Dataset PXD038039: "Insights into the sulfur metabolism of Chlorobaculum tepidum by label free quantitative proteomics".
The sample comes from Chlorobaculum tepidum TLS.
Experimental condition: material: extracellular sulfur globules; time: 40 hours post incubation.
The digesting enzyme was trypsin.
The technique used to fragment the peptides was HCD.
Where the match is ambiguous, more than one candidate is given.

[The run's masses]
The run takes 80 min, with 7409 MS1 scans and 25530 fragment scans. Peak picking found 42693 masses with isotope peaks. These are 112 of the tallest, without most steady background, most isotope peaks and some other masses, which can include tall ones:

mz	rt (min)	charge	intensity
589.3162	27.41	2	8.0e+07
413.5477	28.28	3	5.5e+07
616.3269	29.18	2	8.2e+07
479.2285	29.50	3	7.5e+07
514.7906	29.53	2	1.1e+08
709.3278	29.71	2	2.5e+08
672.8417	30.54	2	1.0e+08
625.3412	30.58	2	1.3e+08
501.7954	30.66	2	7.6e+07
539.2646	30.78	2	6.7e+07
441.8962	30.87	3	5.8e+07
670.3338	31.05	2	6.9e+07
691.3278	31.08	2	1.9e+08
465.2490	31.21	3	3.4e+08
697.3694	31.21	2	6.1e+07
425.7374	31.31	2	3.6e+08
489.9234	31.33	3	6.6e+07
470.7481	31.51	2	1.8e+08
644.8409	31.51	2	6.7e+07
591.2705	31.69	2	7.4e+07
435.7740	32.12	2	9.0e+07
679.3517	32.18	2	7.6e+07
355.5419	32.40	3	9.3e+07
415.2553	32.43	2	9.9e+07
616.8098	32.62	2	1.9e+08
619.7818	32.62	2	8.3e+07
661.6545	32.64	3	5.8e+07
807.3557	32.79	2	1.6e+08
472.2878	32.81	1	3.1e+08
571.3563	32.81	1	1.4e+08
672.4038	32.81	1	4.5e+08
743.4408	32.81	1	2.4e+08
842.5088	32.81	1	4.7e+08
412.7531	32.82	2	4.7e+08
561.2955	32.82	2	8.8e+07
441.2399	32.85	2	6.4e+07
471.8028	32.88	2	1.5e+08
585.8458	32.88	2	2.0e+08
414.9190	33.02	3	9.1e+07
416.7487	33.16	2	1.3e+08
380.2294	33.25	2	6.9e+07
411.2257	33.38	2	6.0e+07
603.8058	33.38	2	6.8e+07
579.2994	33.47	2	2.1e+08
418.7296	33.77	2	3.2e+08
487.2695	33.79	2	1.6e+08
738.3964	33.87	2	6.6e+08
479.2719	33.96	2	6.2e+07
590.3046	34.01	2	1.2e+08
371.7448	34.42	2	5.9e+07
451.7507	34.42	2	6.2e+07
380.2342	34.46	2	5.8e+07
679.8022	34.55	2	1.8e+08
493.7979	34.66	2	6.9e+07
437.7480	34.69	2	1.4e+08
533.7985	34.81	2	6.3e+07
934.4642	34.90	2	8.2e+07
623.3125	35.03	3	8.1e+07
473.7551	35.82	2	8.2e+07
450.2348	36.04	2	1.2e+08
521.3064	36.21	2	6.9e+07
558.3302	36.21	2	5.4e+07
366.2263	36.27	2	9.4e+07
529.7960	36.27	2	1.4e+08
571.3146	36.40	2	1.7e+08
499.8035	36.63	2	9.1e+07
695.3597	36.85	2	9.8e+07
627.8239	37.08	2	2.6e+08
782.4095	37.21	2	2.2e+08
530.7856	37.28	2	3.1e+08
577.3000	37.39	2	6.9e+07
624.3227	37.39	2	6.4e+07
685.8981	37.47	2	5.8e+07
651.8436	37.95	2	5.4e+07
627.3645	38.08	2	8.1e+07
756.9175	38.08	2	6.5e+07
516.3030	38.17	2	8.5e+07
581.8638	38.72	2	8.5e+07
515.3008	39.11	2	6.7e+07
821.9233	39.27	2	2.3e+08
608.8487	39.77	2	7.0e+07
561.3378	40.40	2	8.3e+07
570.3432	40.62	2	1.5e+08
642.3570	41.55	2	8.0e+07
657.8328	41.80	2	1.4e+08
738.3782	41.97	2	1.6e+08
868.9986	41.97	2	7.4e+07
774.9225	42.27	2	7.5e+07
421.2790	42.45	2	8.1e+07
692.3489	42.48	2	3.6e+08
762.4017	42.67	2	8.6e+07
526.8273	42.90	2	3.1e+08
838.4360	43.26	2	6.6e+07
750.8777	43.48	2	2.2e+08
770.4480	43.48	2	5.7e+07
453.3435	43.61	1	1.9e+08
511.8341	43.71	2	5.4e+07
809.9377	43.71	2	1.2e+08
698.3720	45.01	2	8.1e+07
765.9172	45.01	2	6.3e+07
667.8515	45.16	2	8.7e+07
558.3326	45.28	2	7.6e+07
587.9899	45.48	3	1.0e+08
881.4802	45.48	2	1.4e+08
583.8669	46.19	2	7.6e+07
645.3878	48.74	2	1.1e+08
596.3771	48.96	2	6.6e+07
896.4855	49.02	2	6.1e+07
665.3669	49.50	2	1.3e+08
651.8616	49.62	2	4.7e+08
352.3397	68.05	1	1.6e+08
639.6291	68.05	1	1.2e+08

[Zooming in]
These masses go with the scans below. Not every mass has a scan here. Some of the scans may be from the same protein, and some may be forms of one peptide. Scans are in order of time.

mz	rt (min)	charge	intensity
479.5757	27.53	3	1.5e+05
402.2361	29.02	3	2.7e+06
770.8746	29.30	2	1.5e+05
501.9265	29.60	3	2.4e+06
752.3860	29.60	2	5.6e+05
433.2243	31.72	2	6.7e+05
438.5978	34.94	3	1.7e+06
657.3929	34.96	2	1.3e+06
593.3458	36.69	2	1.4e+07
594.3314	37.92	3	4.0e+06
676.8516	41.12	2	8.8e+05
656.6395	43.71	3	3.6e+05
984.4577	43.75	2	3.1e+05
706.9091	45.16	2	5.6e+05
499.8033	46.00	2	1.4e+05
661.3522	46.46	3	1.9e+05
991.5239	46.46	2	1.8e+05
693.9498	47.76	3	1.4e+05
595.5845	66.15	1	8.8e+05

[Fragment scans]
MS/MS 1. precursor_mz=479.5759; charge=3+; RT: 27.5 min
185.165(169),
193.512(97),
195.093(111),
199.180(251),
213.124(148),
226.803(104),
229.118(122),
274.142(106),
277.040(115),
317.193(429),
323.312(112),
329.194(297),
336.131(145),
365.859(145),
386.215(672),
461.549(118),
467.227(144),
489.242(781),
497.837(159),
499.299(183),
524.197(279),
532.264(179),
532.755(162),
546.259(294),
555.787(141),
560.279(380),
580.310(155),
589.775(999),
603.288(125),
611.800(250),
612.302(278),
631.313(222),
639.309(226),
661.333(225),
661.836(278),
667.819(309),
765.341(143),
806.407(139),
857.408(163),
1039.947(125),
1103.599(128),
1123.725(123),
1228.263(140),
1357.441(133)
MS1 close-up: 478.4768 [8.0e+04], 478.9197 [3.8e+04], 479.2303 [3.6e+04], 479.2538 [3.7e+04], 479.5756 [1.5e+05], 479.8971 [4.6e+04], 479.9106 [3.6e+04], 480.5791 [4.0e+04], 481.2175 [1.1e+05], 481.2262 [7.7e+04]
Ions assigned: 317.193 = y_3 +AAR, 489.242 = y_5 +GD, 560.279 = y_6 +A, 631.313 = y_7 +A, 857.408 = y_9 +PE, 580.310 = b_5, 806.407 = b_7 +PE, 199.180 = a_2, 467.227 = internal-LEHS
Interpretation: LLEHSPEAAGDAAR (probable)
Source protein: Glucose-6-phosphate 1-dehydrogenase (zwf, Q8KBB6)

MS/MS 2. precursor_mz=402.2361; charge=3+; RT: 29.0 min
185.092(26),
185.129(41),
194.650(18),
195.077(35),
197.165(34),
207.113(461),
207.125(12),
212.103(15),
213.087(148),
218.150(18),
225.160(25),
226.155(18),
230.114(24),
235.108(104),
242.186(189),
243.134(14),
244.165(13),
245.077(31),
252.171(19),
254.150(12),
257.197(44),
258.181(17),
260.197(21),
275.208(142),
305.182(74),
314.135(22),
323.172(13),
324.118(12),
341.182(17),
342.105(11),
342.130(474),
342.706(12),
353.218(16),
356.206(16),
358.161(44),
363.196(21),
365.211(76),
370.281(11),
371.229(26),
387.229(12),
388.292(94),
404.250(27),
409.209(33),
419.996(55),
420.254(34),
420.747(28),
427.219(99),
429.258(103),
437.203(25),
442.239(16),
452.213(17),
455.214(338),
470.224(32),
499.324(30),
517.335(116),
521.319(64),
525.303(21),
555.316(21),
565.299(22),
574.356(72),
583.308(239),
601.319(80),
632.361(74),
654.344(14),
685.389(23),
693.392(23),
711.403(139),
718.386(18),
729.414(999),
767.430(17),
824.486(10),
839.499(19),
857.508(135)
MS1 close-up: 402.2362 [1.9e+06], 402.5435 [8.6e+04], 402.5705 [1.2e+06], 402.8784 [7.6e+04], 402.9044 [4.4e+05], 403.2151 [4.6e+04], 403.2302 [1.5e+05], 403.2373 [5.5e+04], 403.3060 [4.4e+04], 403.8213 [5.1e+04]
Ions assigned: 275.208 = y_2 +KK, 388.292 = y_3 +L, 194.650 = y_3++, 517.335 = y_4 +E, 632.361 = y_5 +D, 729.414 = y_6 +P, 365.211 = y_6++, 857.508 = y_7 +K, 429.258 = y_7++, 521.319 = y_9++ +AL, 235.108 = b_2 +YA, 409.209 = b_7++, 257.197 = y_2-H2O, 258.181 = y_2-NH3, 370.281 = y_3-H2O, 499.324 = y_4-H2O, 711.403 = y_6-H2O, 356.206 = y_6-H2O++, 839.499 = y_7-H2O, 420.254 = y_7-H2O++, 420.747 = y_7-NH3++, 207.113 = a_2, 185.092 = internal-PD-CO, 185.129 = internal-AL, 213.087 = internal-PD, 226.155 = internal-KP, 242.186 = internal-LK, 243.134 = internal-EL, 245.077 = internal-DE, 324.118 = internal-PDE-H2O, 341.182 = internal-KPD, 342.130 = internal-PDE, 353.218 = internal-ELK-H2O, 358.161 = internal-DEL, 371.229 = internal-ELK, 455.214 = internal-PDEL, 470.224 = internal-KPDE, 583.308 = internal-PDELK
Interpretation: YALKPDELKK (confident)
Source protein: DsrK protein (dsrK, Q8KAC0)

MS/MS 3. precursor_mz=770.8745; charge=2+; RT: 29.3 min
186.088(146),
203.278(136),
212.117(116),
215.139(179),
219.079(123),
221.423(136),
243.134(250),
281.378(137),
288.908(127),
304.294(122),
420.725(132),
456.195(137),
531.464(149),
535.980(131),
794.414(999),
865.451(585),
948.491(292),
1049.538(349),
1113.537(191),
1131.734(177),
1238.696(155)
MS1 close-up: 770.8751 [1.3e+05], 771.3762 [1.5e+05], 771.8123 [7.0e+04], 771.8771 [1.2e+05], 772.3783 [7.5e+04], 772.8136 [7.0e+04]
Ions assigned: -
Interpretation: unknown

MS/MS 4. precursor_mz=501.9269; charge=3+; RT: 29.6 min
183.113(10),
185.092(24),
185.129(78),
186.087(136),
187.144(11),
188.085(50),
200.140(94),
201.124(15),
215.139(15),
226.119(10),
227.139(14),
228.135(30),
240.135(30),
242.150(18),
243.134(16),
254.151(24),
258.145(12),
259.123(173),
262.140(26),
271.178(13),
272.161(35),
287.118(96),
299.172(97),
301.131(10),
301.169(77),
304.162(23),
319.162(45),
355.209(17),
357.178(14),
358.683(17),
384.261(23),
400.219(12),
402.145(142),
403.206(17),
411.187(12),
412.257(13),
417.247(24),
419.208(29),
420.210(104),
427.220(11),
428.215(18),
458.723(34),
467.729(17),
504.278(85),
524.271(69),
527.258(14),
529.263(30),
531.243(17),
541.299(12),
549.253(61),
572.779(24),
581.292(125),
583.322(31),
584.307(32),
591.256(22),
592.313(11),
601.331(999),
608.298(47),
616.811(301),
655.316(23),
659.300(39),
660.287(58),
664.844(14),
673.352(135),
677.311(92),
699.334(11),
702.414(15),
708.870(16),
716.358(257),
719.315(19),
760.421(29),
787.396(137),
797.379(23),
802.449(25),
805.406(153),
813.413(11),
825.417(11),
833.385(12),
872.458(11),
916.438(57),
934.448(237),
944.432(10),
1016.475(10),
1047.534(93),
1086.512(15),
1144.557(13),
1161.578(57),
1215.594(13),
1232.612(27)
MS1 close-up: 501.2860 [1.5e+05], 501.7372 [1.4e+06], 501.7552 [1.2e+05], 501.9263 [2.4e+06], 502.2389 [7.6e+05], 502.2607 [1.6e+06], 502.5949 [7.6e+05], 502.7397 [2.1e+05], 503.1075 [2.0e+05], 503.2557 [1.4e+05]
Ions assigned: 262.140 = y_2 +DK, 319.162 = y_3 +G, 420.210 = y_4 +T, 549.253 = y_5 +E, 677.311 = y_6 +Q, 805.406 = y_7 +K, 403.206 = y_7++, 934.448 = y_8 +E, 467.729 = y_8++, 1047.534 = y_9 +I, 524.271 = y_9++, 1161.578 = y_10 +N, 581.292 = y_10++, 1232.612 = y_11 +A, 616.811 = y_11++, 673.352 = y_12++ +I, 708.870 = y_13++ +A, 272.161 = b_3 +SAI, 531.243 = y_5-H2O, 659.300 = y_6-H2O, 660.287 = y_6-NH3, 787.396 = y_7-H2O, 916.438 = y_8-H2O, 458.723 = y_8-H2O++, 1144.557 = y_10-NH3, 572.779 = y_10-NH3++, 1215.594 = y_11-NH3, 608.298 = y_11-NH3++, 664.844 = y_12-NH3++, 254.151 = b_3-H2O, 584.307 = b_11-H2O++, 185.129 = internal-AI, 186.087 = internal-AN, 200.140 = internal-NI-CO, 215.139 = internal-IE-CO, 228.135 = internal-NI, 240.135 = internal-EK-H2O, 243.134 = internal-IE, 258.145 = internal-EK, 299.172 = internal-IAN, 357.178 = internal-NIE, 428.215 = internal-ANIE
Interpretation: SAIANIEKQETGDK (confident)
Source protein: Sec translocon accessory complex subunit YajC (CT0065, Q8KGA3)
Another precursor seems to contribute: LGIQGDPM[+15.9949]R, charge 2, m/z 501.76; its peaks: 412.257 = b_4, 419.208 = y_3, 591.256 = y_5, 719.315 = y_6

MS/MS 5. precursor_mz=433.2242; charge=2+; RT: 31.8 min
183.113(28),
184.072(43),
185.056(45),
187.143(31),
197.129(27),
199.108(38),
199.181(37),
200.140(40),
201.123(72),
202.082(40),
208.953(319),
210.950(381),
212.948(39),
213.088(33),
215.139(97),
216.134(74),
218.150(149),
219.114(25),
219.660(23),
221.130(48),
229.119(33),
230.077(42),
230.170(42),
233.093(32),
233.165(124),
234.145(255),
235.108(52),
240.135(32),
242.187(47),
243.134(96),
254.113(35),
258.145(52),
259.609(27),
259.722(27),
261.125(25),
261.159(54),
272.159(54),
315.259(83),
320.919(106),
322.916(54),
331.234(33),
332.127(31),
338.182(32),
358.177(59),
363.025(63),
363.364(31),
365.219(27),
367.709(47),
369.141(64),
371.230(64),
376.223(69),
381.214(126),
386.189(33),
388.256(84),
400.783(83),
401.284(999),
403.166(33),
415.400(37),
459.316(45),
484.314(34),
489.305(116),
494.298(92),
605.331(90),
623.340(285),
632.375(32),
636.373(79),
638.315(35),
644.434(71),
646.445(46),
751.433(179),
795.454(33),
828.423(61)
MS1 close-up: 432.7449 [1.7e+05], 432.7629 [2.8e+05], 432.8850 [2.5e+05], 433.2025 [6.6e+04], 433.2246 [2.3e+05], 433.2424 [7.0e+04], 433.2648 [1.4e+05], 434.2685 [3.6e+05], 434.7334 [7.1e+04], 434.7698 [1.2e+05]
Ions assigned: 218.150 = y_2 +AK, 331.234 = y_3 +L, 388.256 = y_4 +G, 489.305 = y_5 +T, 636.373 = y_6 +F, 230.077 = b_2 +ND, 200.140 = y_2-H2O, 201.123 = y_2-NH3, 371.230 = y_4-NH3, 202.082 = a_2
Interpretation: NDFTGLAK (probable)
Source protein: DsrK protein (dsrK, Q8KAC0)

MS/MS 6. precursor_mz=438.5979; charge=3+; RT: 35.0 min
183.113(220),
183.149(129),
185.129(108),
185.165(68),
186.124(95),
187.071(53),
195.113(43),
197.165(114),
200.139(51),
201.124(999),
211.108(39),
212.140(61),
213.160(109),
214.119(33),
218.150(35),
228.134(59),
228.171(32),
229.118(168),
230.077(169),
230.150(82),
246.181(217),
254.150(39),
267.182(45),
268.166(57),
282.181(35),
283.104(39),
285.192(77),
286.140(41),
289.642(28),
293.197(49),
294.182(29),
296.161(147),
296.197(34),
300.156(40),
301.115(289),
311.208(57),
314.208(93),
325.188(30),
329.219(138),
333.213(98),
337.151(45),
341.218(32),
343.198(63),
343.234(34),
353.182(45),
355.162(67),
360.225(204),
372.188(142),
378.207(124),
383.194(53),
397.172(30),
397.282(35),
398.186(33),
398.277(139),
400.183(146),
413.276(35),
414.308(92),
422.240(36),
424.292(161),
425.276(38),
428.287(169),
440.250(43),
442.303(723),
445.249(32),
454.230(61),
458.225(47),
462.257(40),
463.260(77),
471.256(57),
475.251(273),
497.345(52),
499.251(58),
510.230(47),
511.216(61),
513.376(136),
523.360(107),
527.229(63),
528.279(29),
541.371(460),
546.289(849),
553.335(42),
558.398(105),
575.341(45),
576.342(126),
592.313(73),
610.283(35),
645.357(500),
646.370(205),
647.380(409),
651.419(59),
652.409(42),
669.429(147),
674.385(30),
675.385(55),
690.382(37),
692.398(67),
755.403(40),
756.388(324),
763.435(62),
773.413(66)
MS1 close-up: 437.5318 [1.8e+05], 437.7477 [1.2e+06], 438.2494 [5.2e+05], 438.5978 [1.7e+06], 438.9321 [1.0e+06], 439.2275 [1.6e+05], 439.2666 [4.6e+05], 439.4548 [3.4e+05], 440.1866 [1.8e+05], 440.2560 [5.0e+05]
Ions assigned: 246.181 = y_2 +VK, 360.225 = y_3 +N, 475.251 = y_4 +D, 546.289 = y_5 +A, 645.357 = y_6 +V, 773.413 = y_7 +Q, 230.150 = b_2 +KT, 329.219 = b_3 +V, 442.303 = b_4 +L, 541.371 = b_5 +V, 669.429 = b_6 +Q, 228.171 = y_2-H2O, 343.198 = y_3-NH3, 458.225 = y_4-NH3, 528.279 = y_5-H2O, 755.403 = y_7-H2O, 756.388 = y_7-NH3, 378.207 = y_7-H2O++, 212.140 = b_2-H2O, 311.208 = b_3-H2O, 424.292 = b_4-H2O, 425.276 = b_4-NH3, 523.360 = b_5-H2O, 651.419 = b_6-H2O, 652.409 = b_6-NH3, 575.341 = b_11-H2O++, 414.308 = a_4, 513.376 = a_5, 183.113 = internal-TV-H2O, 185.165 = internal-VL-CO, 186.124 = internal-NV-CO, 187.071 = internal-AD, 200.139 = internal-VQ-CO, 201.124 = internal-TV, 213.160 = internal-VL, 214.119 = internal-NV, 228.134 = internal-VQ, 230.077 = internal-DN, 286.140 = internal-VAD, 296.197 = internal-TVL-H2O, 301.115 = internal-ADN, 314.208 = internal-TVL, 341.218 = internal-LVQ, 400.183 = internal-VADN, 413.276 = internal-TVLV
Interpretation: KTVLVQVADNVK (confident)
Source protein: Sec translocon accessory complex subunit YajC (CT0065, Q8KGA3)

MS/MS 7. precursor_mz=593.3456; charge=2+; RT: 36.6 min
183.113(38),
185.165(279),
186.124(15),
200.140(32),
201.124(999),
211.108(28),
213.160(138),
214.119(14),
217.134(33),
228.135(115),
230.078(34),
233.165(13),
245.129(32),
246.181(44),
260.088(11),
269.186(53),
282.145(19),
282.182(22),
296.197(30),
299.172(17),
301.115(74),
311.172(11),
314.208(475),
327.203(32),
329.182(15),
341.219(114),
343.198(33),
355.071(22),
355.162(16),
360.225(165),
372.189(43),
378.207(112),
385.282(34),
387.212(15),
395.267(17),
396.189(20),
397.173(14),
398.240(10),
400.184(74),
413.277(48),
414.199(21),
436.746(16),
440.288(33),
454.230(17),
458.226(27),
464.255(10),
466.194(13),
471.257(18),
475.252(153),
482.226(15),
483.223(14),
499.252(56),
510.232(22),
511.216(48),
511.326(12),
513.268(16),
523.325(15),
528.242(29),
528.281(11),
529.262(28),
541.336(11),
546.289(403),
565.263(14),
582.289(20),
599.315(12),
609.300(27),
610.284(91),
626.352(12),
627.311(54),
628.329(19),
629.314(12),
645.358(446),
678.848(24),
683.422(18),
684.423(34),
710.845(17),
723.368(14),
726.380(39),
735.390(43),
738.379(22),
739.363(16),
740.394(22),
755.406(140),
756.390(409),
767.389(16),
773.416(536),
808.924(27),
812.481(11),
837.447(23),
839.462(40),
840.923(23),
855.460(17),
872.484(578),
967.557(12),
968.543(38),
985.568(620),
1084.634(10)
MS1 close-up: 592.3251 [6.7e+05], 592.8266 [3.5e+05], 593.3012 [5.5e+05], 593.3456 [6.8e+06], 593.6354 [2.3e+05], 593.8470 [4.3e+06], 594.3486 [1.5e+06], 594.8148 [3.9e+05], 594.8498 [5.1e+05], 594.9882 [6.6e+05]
Relative to scan 6, this peptide measures about 128.10 Da lighter. Shared peaks include scan 6's y_2, y_3, y_4, y_5, y_6 and y_7. Shifted by that mass: scan 6's b_3 to 201.124 (b_2 here), b_4 to 314.208 (b_3 here), b_5 to 413.277 (b_4 here), b_6 to 541.336 (b_5 here).
Ions assigned: 246.181 = y_2 +VK, 360.225 = y_3 +N, 475.252 = y_4 +D, 546.289 = y_5 +A, 645.358 = y_6 +V, 773.416 = y_7 +Q, 387.212 = y_7++, 872.484 = y_8 +V, 436.746 = y_8++, 985.568 = y_9 +L, 1084.634 = y_10 +V, 201.124 = b_2 +TV, 314.208 = b_3 +L, 413.277 = b_4 +V, 541.336 = b_5 +Q, 343.198 = y_3-NH3, 458.226 = y_4-NH3, 528.281 = y_5-H2O, 529.262 = y_5-NH3, 628.329 = y_6-NH3, 755.406 = y_7-H2O, 756.390 = y_7-NH3, 378.207 = y_7-H2O++, 855.460 = y_8-NH3, 967.557 = y_9-H2O, 968.543 = y_9-NH3, 183.113 = b_2-H2O, 296.197 = b_3-H2O, 395.267 = b_4-H2O, 523.325 = b_5-H2O, 385.282 = a_4, 185.165 = internal-VL-CO, 186.124 = internal-NV-CO, 200.140 = internal-VQ-CO, 213.160 = internal-VL, 214.119 = internal-NV, 228.135 = internal-VQ, 230.078 = internal-DN, 299.172 = internal-QVA, 301.115 = internal-ADN, 327.203 = internal-VQV, 341.219 = internal-LVQ, 398.240 = internal-VQVA, 400.184 = internal-VADN, 414.199 = internal-QVAD, 440.288 = internal-VLVQ
Interpretation: TVLVQVADNVK (confident)
Source protein: Sec translocon accessory complex subunit YajC (CT0065, Q8KGA3)

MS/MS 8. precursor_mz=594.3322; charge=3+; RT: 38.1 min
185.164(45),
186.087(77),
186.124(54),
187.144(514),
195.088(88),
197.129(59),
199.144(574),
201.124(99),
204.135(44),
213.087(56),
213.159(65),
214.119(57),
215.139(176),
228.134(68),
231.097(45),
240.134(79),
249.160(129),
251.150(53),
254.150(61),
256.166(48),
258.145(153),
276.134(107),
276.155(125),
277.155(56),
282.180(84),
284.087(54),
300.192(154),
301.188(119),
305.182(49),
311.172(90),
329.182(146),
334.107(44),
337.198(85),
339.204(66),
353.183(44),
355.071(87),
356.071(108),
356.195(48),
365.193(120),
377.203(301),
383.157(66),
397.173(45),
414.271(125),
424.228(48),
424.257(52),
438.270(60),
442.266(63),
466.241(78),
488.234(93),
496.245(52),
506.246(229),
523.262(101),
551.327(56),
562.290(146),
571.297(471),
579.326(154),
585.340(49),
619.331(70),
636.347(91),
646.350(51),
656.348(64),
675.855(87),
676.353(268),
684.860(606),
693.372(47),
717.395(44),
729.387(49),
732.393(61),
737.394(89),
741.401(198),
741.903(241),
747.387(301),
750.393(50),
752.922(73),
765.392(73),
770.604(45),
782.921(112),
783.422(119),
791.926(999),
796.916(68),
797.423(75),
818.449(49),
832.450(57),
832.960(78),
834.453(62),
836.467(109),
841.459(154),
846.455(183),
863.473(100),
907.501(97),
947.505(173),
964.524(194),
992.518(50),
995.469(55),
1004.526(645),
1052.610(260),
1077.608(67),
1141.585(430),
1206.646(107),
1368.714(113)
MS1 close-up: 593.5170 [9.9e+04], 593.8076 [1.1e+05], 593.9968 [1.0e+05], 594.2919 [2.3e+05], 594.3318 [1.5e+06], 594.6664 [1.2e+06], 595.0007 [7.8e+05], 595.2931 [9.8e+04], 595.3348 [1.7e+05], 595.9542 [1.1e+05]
Ions assigned: 276.155 = y_2 +EK, 377.203 = y_3 +T, 506.246 = y_4 +E, 619.331 = y_5 +I, 676.353 = y_6 +G, 747.387 = y_7 +A, 846.455 = y_8 +V, 947.505 = y_9 +T, 1004.526 = y_10 +G, 1141.585 = y_11 +H, 571.297 = y_11++, 656.348 = y_13++ +GI, 1368.714 = y_14 +G, 684.860 = y_14++, 741.401 = y_15++ +I, 791.926 = y_16++ +T, 841.459 = y_17++ +V, 199.144 = b_2 +VV, 300.192 = b_3 +T, 258.145 = y_2-H2O, 488.234 = y_4-H2O, 365.193 = y_7-H2O++, 562.290 = y_11-H2O++, 675.855 = y_14-H2O++, 732.393 = y_15-H2O++, 782.921 = y_16-H2O++, 832.450 = y_17-H2O++, 282.180 = b_3-H2O, 187.144 = internal-TI-CO, 195.088 = internal-HG, 197.129 = internal-TI-H2O, 201.124 = internal-VT, 213.087 = internal-ET-H2O, 215.139 = internal-TI, 228.134 = internal-IGG, 231.097 = internal-ET, 251.150 = internal-IH, 329.182 = internal-TIGG, 741.903 = y_15++ iso1, 783.422 = y_16-H2O++ iso1
Interpretation: VVTIGGIHGTVAGIETEK (confident)
Source protein: Sec translocon accessory complex subunit YajC (CT0065, Q8KGA3)

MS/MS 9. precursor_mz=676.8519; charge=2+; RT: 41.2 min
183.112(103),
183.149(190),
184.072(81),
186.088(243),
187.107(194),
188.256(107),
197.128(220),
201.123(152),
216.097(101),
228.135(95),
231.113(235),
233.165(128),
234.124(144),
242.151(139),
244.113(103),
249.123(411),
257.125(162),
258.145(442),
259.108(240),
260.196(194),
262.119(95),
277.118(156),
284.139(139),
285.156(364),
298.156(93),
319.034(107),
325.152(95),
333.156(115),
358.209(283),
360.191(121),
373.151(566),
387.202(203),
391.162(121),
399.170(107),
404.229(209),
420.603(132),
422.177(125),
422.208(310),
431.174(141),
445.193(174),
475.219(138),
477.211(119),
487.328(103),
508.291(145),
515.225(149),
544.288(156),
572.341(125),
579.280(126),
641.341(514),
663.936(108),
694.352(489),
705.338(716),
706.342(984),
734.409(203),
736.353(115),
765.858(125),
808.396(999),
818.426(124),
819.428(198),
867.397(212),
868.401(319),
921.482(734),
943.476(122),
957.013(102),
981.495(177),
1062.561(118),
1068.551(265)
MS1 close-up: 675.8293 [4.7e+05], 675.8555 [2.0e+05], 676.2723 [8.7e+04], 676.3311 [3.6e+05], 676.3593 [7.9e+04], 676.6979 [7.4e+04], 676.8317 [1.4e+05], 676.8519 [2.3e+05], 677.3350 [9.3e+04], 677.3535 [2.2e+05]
Ions assigned: 508.291 = y_4, 694.352 = y_6 +GE, 808.396 = y_7 +N, 921.482 = y_8 +I, 1068.551 = y_9 +F, 285.156 = b_3 +LGN, 641.341 = b_6-H2O
Interpretation: LGNFINGELYGR (probable)
Source protein: Phosphatidylglycerol--prolipoprotein diacylglyceryl transferase (lgt, Q8KDG0)
Another precursor seems to contribute: EFNAALPWM[+15.9949]QK, charge 2, m/z 675.83; its peaks: 277.118 = b_2, 391.162 = b_3, 422.208 = y_3, 705.338 = y_5, 818.426 = y_6

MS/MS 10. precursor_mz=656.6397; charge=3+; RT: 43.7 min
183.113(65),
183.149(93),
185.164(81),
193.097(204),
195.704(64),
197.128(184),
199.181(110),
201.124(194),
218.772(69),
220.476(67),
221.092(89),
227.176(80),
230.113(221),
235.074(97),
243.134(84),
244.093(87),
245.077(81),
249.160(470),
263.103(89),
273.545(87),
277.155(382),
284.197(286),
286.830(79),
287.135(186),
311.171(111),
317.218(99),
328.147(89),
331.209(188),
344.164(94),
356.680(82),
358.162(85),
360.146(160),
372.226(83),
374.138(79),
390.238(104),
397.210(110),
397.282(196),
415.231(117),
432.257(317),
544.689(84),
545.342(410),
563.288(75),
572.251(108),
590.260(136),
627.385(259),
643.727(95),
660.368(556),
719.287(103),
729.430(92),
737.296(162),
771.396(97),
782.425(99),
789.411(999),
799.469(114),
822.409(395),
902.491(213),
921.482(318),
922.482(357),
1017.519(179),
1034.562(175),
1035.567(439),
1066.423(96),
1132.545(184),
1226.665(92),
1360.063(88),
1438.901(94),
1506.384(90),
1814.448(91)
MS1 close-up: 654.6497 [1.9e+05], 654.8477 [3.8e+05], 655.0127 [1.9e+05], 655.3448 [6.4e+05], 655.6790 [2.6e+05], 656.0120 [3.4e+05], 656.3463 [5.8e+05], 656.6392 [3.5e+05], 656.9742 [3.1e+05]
Ions assigned: 331.209 = y_3 +GVR, 432.257 = y_4 +T, 545.342 = y_5 +L, 660.368 = y_6 +D, 789.411 = y_7 +E, 902.491 = y_8 +I, 1017.519 = y_9 +D, 1132.545 = y_10 +D, 590.260 = b_5, 737.296 = b_6 +M[+15.9949], 1066.423 = b_9 +VDD, 415.231 = y_4-NH3, 771.396 = y_7-H2O, 572.251 = b_5-H2O, 719.287 = b_6-H2O, 358.162 = internal-DIE
Interpretation: QNIM[+15.9949]SM[+15.9949]VDDIEDLTGVR (confident)
Source protein: DsrK protein (dsrK, Q8KAC0)

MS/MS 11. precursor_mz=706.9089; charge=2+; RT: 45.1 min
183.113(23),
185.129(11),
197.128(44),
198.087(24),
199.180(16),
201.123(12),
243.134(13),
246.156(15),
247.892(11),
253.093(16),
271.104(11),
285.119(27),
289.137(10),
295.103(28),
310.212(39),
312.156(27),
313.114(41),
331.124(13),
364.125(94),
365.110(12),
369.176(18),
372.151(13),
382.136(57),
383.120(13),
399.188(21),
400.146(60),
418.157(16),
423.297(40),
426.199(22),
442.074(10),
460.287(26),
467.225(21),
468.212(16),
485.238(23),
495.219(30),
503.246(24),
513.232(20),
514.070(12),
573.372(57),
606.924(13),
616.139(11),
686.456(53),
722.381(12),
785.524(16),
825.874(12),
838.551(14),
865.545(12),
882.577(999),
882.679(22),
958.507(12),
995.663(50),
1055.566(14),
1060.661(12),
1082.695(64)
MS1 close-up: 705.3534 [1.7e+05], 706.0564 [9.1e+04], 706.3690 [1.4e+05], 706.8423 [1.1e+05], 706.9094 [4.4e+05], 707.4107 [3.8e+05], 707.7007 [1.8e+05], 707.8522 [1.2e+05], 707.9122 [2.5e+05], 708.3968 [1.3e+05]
Ions assigned: 246.156 = y_2 +AR, 460.287 = y_4 +IT, 573.372 = y_5 +I, 686.456 = y_6 +I, 785.524 = y_7 +V, 882.577 = y_8 +P, 995.663 = y_9 +I, 1082.695 = y_10 +S, 331.124 = b_4, 418.157 = b_5 +S, 865.545 = y_8-NH3, 313.114 = b_4-H2O, 400.146 = b_5-H2O, 513.232 = b_6-H2O, 183.113 = internal-SI-H2O, 197.128 = internal-PV, 201.123 = internal-SI, 310.212 = internal-IPV, 423.297 = internal-IPVI
Interpretation: EGGSSIPVIIITAR (confident)
Source protein: DNA-binding response regulator (CT0194, Q8KFX6)

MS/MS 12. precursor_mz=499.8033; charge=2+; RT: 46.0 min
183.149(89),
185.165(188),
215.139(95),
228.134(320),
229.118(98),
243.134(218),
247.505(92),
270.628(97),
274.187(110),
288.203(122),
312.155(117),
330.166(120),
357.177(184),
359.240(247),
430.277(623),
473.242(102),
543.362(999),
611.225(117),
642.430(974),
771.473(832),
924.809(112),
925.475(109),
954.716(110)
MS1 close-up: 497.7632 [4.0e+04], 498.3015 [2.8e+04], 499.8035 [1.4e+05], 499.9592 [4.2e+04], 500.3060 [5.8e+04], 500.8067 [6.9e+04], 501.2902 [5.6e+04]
Ions assigned: 288.203 = y_2 +LR, 359.240 = y_3 +A, 430.277 = y_4 +A, 543.362 = y_5 +L, 642.430 = y_6 +V, 771.473 = y_7 +E, 228.134 = b_3 +GGL, 357.177 = b_4 +E, 215.139 = internal-LE-CO, 229.118 = internal-EV, 243.134 = internal-LE
Interpretation: GGLEVLAALR (confident)
Source protein: DNA-binding response regulator (CT0194, Q8KFX6)

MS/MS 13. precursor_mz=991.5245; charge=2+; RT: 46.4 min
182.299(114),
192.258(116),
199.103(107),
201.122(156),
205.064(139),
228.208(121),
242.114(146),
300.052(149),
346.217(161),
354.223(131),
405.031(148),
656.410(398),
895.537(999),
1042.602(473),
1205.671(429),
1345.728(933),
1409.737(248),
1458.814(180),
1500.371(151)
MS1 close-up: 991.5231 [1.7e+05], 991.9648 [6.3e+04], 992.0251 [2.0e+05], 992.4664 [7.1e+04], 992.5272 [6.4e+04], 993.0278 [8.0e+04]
Ions assigned: 656.410 = y_6, 895.537 = y_9 +PAA, 1042.602 = y_10 +F, 1205.671 = y_11 +Y, 1409.737 = y_13 +GM[+15.9949], 201.122 = b_2 +VT, 1345.728 = y_13-CH4SO, 1458.814 = y_14-CH4SO, 205.064 = internal-GM[+15.9949]
Interpretation: VTTSAIGM[+15.9949]YFPAAPTVALR (probable)
Source protein: Phosphatidylglycerol--prolipoprotein diacylglyceryl transferase (lgt, Q8KDG0)

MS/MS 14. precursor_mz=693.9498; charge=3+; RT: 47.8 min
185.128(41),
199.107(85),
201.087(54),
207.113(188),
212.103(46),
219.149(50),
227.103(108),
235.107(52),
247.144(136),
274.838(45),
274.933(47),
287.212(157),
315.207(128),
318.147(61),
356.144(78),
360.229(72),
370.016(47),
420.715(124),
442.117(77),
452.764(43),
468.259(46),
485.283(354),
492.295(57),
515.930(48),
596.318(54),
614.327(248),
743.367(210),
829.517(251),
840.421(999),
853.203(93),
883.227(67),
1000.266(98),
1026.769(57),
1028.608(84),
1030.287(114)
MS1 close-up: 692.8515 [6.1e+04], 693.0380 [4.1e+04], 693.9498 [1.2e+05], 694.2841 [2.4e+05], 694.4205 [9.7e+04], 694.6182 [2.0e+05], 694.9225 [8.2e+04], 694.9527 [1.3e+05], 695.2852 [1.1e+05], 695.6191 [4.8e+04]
Ions assigned: -
Interpretation: no peptide assigned

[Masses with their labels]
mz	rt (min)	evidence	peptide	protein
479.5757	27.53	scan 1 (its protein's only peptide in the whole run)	LLEHSPEAAGDAAR	zwf (rests on one peptide)
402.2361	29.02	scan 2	YALKPDELKK	dsrK
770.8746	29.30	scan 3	unassigned	-
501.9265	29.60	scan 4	SAIANIEKQETGDK	Sec translocon accessory complex subunit YajC (Q8KGA3)
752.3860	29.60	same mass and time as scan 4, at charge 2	SAIANIEKQETGDK	Sec translocon accessory complex subunit YajC (Q8KGA3)
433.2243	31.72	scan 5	NDFTGLAK	dsrK
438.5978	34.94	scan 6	KTVLVQVADNVK	Sec translocon accessory complex subunit YajC (Q8KGA3)
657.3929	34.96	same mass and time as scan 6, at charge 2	KTVLVQVADNVK	Sec translocon accessory complex subunit YajC (Q8KGA3)
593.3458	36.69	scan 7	TVLVQVADNVK	Sec translocon accessory complex subunit YajC (Q8KGA3)
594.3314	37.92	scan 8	VVTIGGIHGTVAGIETEK	Sec translocon accessory complex subunit YajC (Q8KGA3)
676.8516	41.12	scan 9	LGNFINGELYGR	lgt
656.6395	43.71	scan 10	QNIM[+15.9949]SM[+15.9949]VDDIEDLTGVR	dsrK
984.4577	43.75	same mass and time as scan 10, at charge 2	QNIM[+15.9949]SM[+15.9949]VDDIEDLTGVR	dsrK
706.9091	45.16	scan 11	EGGSSIPVIIITAR	DNA-binding response regulator (Q8KFX6)
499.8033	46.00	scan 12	GGLEVLAALR	DNA-binding response regulator (Q8KFX6)
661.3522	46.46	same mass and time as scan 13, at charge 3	VTTSAIGM[+15.9949]YFPAAPTVALR	lgt
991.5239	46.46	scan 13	VTTSAIGM[+15.9949]YFPAAPTVALR	lgt
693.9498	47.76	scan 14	unassigned	-
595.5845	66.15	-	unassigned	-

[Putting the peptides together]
- Scans 2, 5 and 10: 3 peptides of DsrK protein (dsrK, Q8KAC0). These scans cover residues 5-14, 139-146 and 232-248 of its 550 residues.
- Scans 4, 6, 7 and 8: 4 peptides of Sec translocon accessory complex subunit YajC (CT0065, Q8KGA3). These scans cover residues 64-93 and 99-112 of its 117 residues.
- Scans 9 and 13: 2 peptides of Phosphatidylglycerol--prolipoprotein diacylglyceryl transferase (lgt, Q8KDG0). These scans cover residues 159-189 of its 289 residues.
- Scans 11 and 12: 2 peptides of DNA-binding response regulator (CT0194, Q8KFX6). These scans cover residues 58-81 of its 220 residues.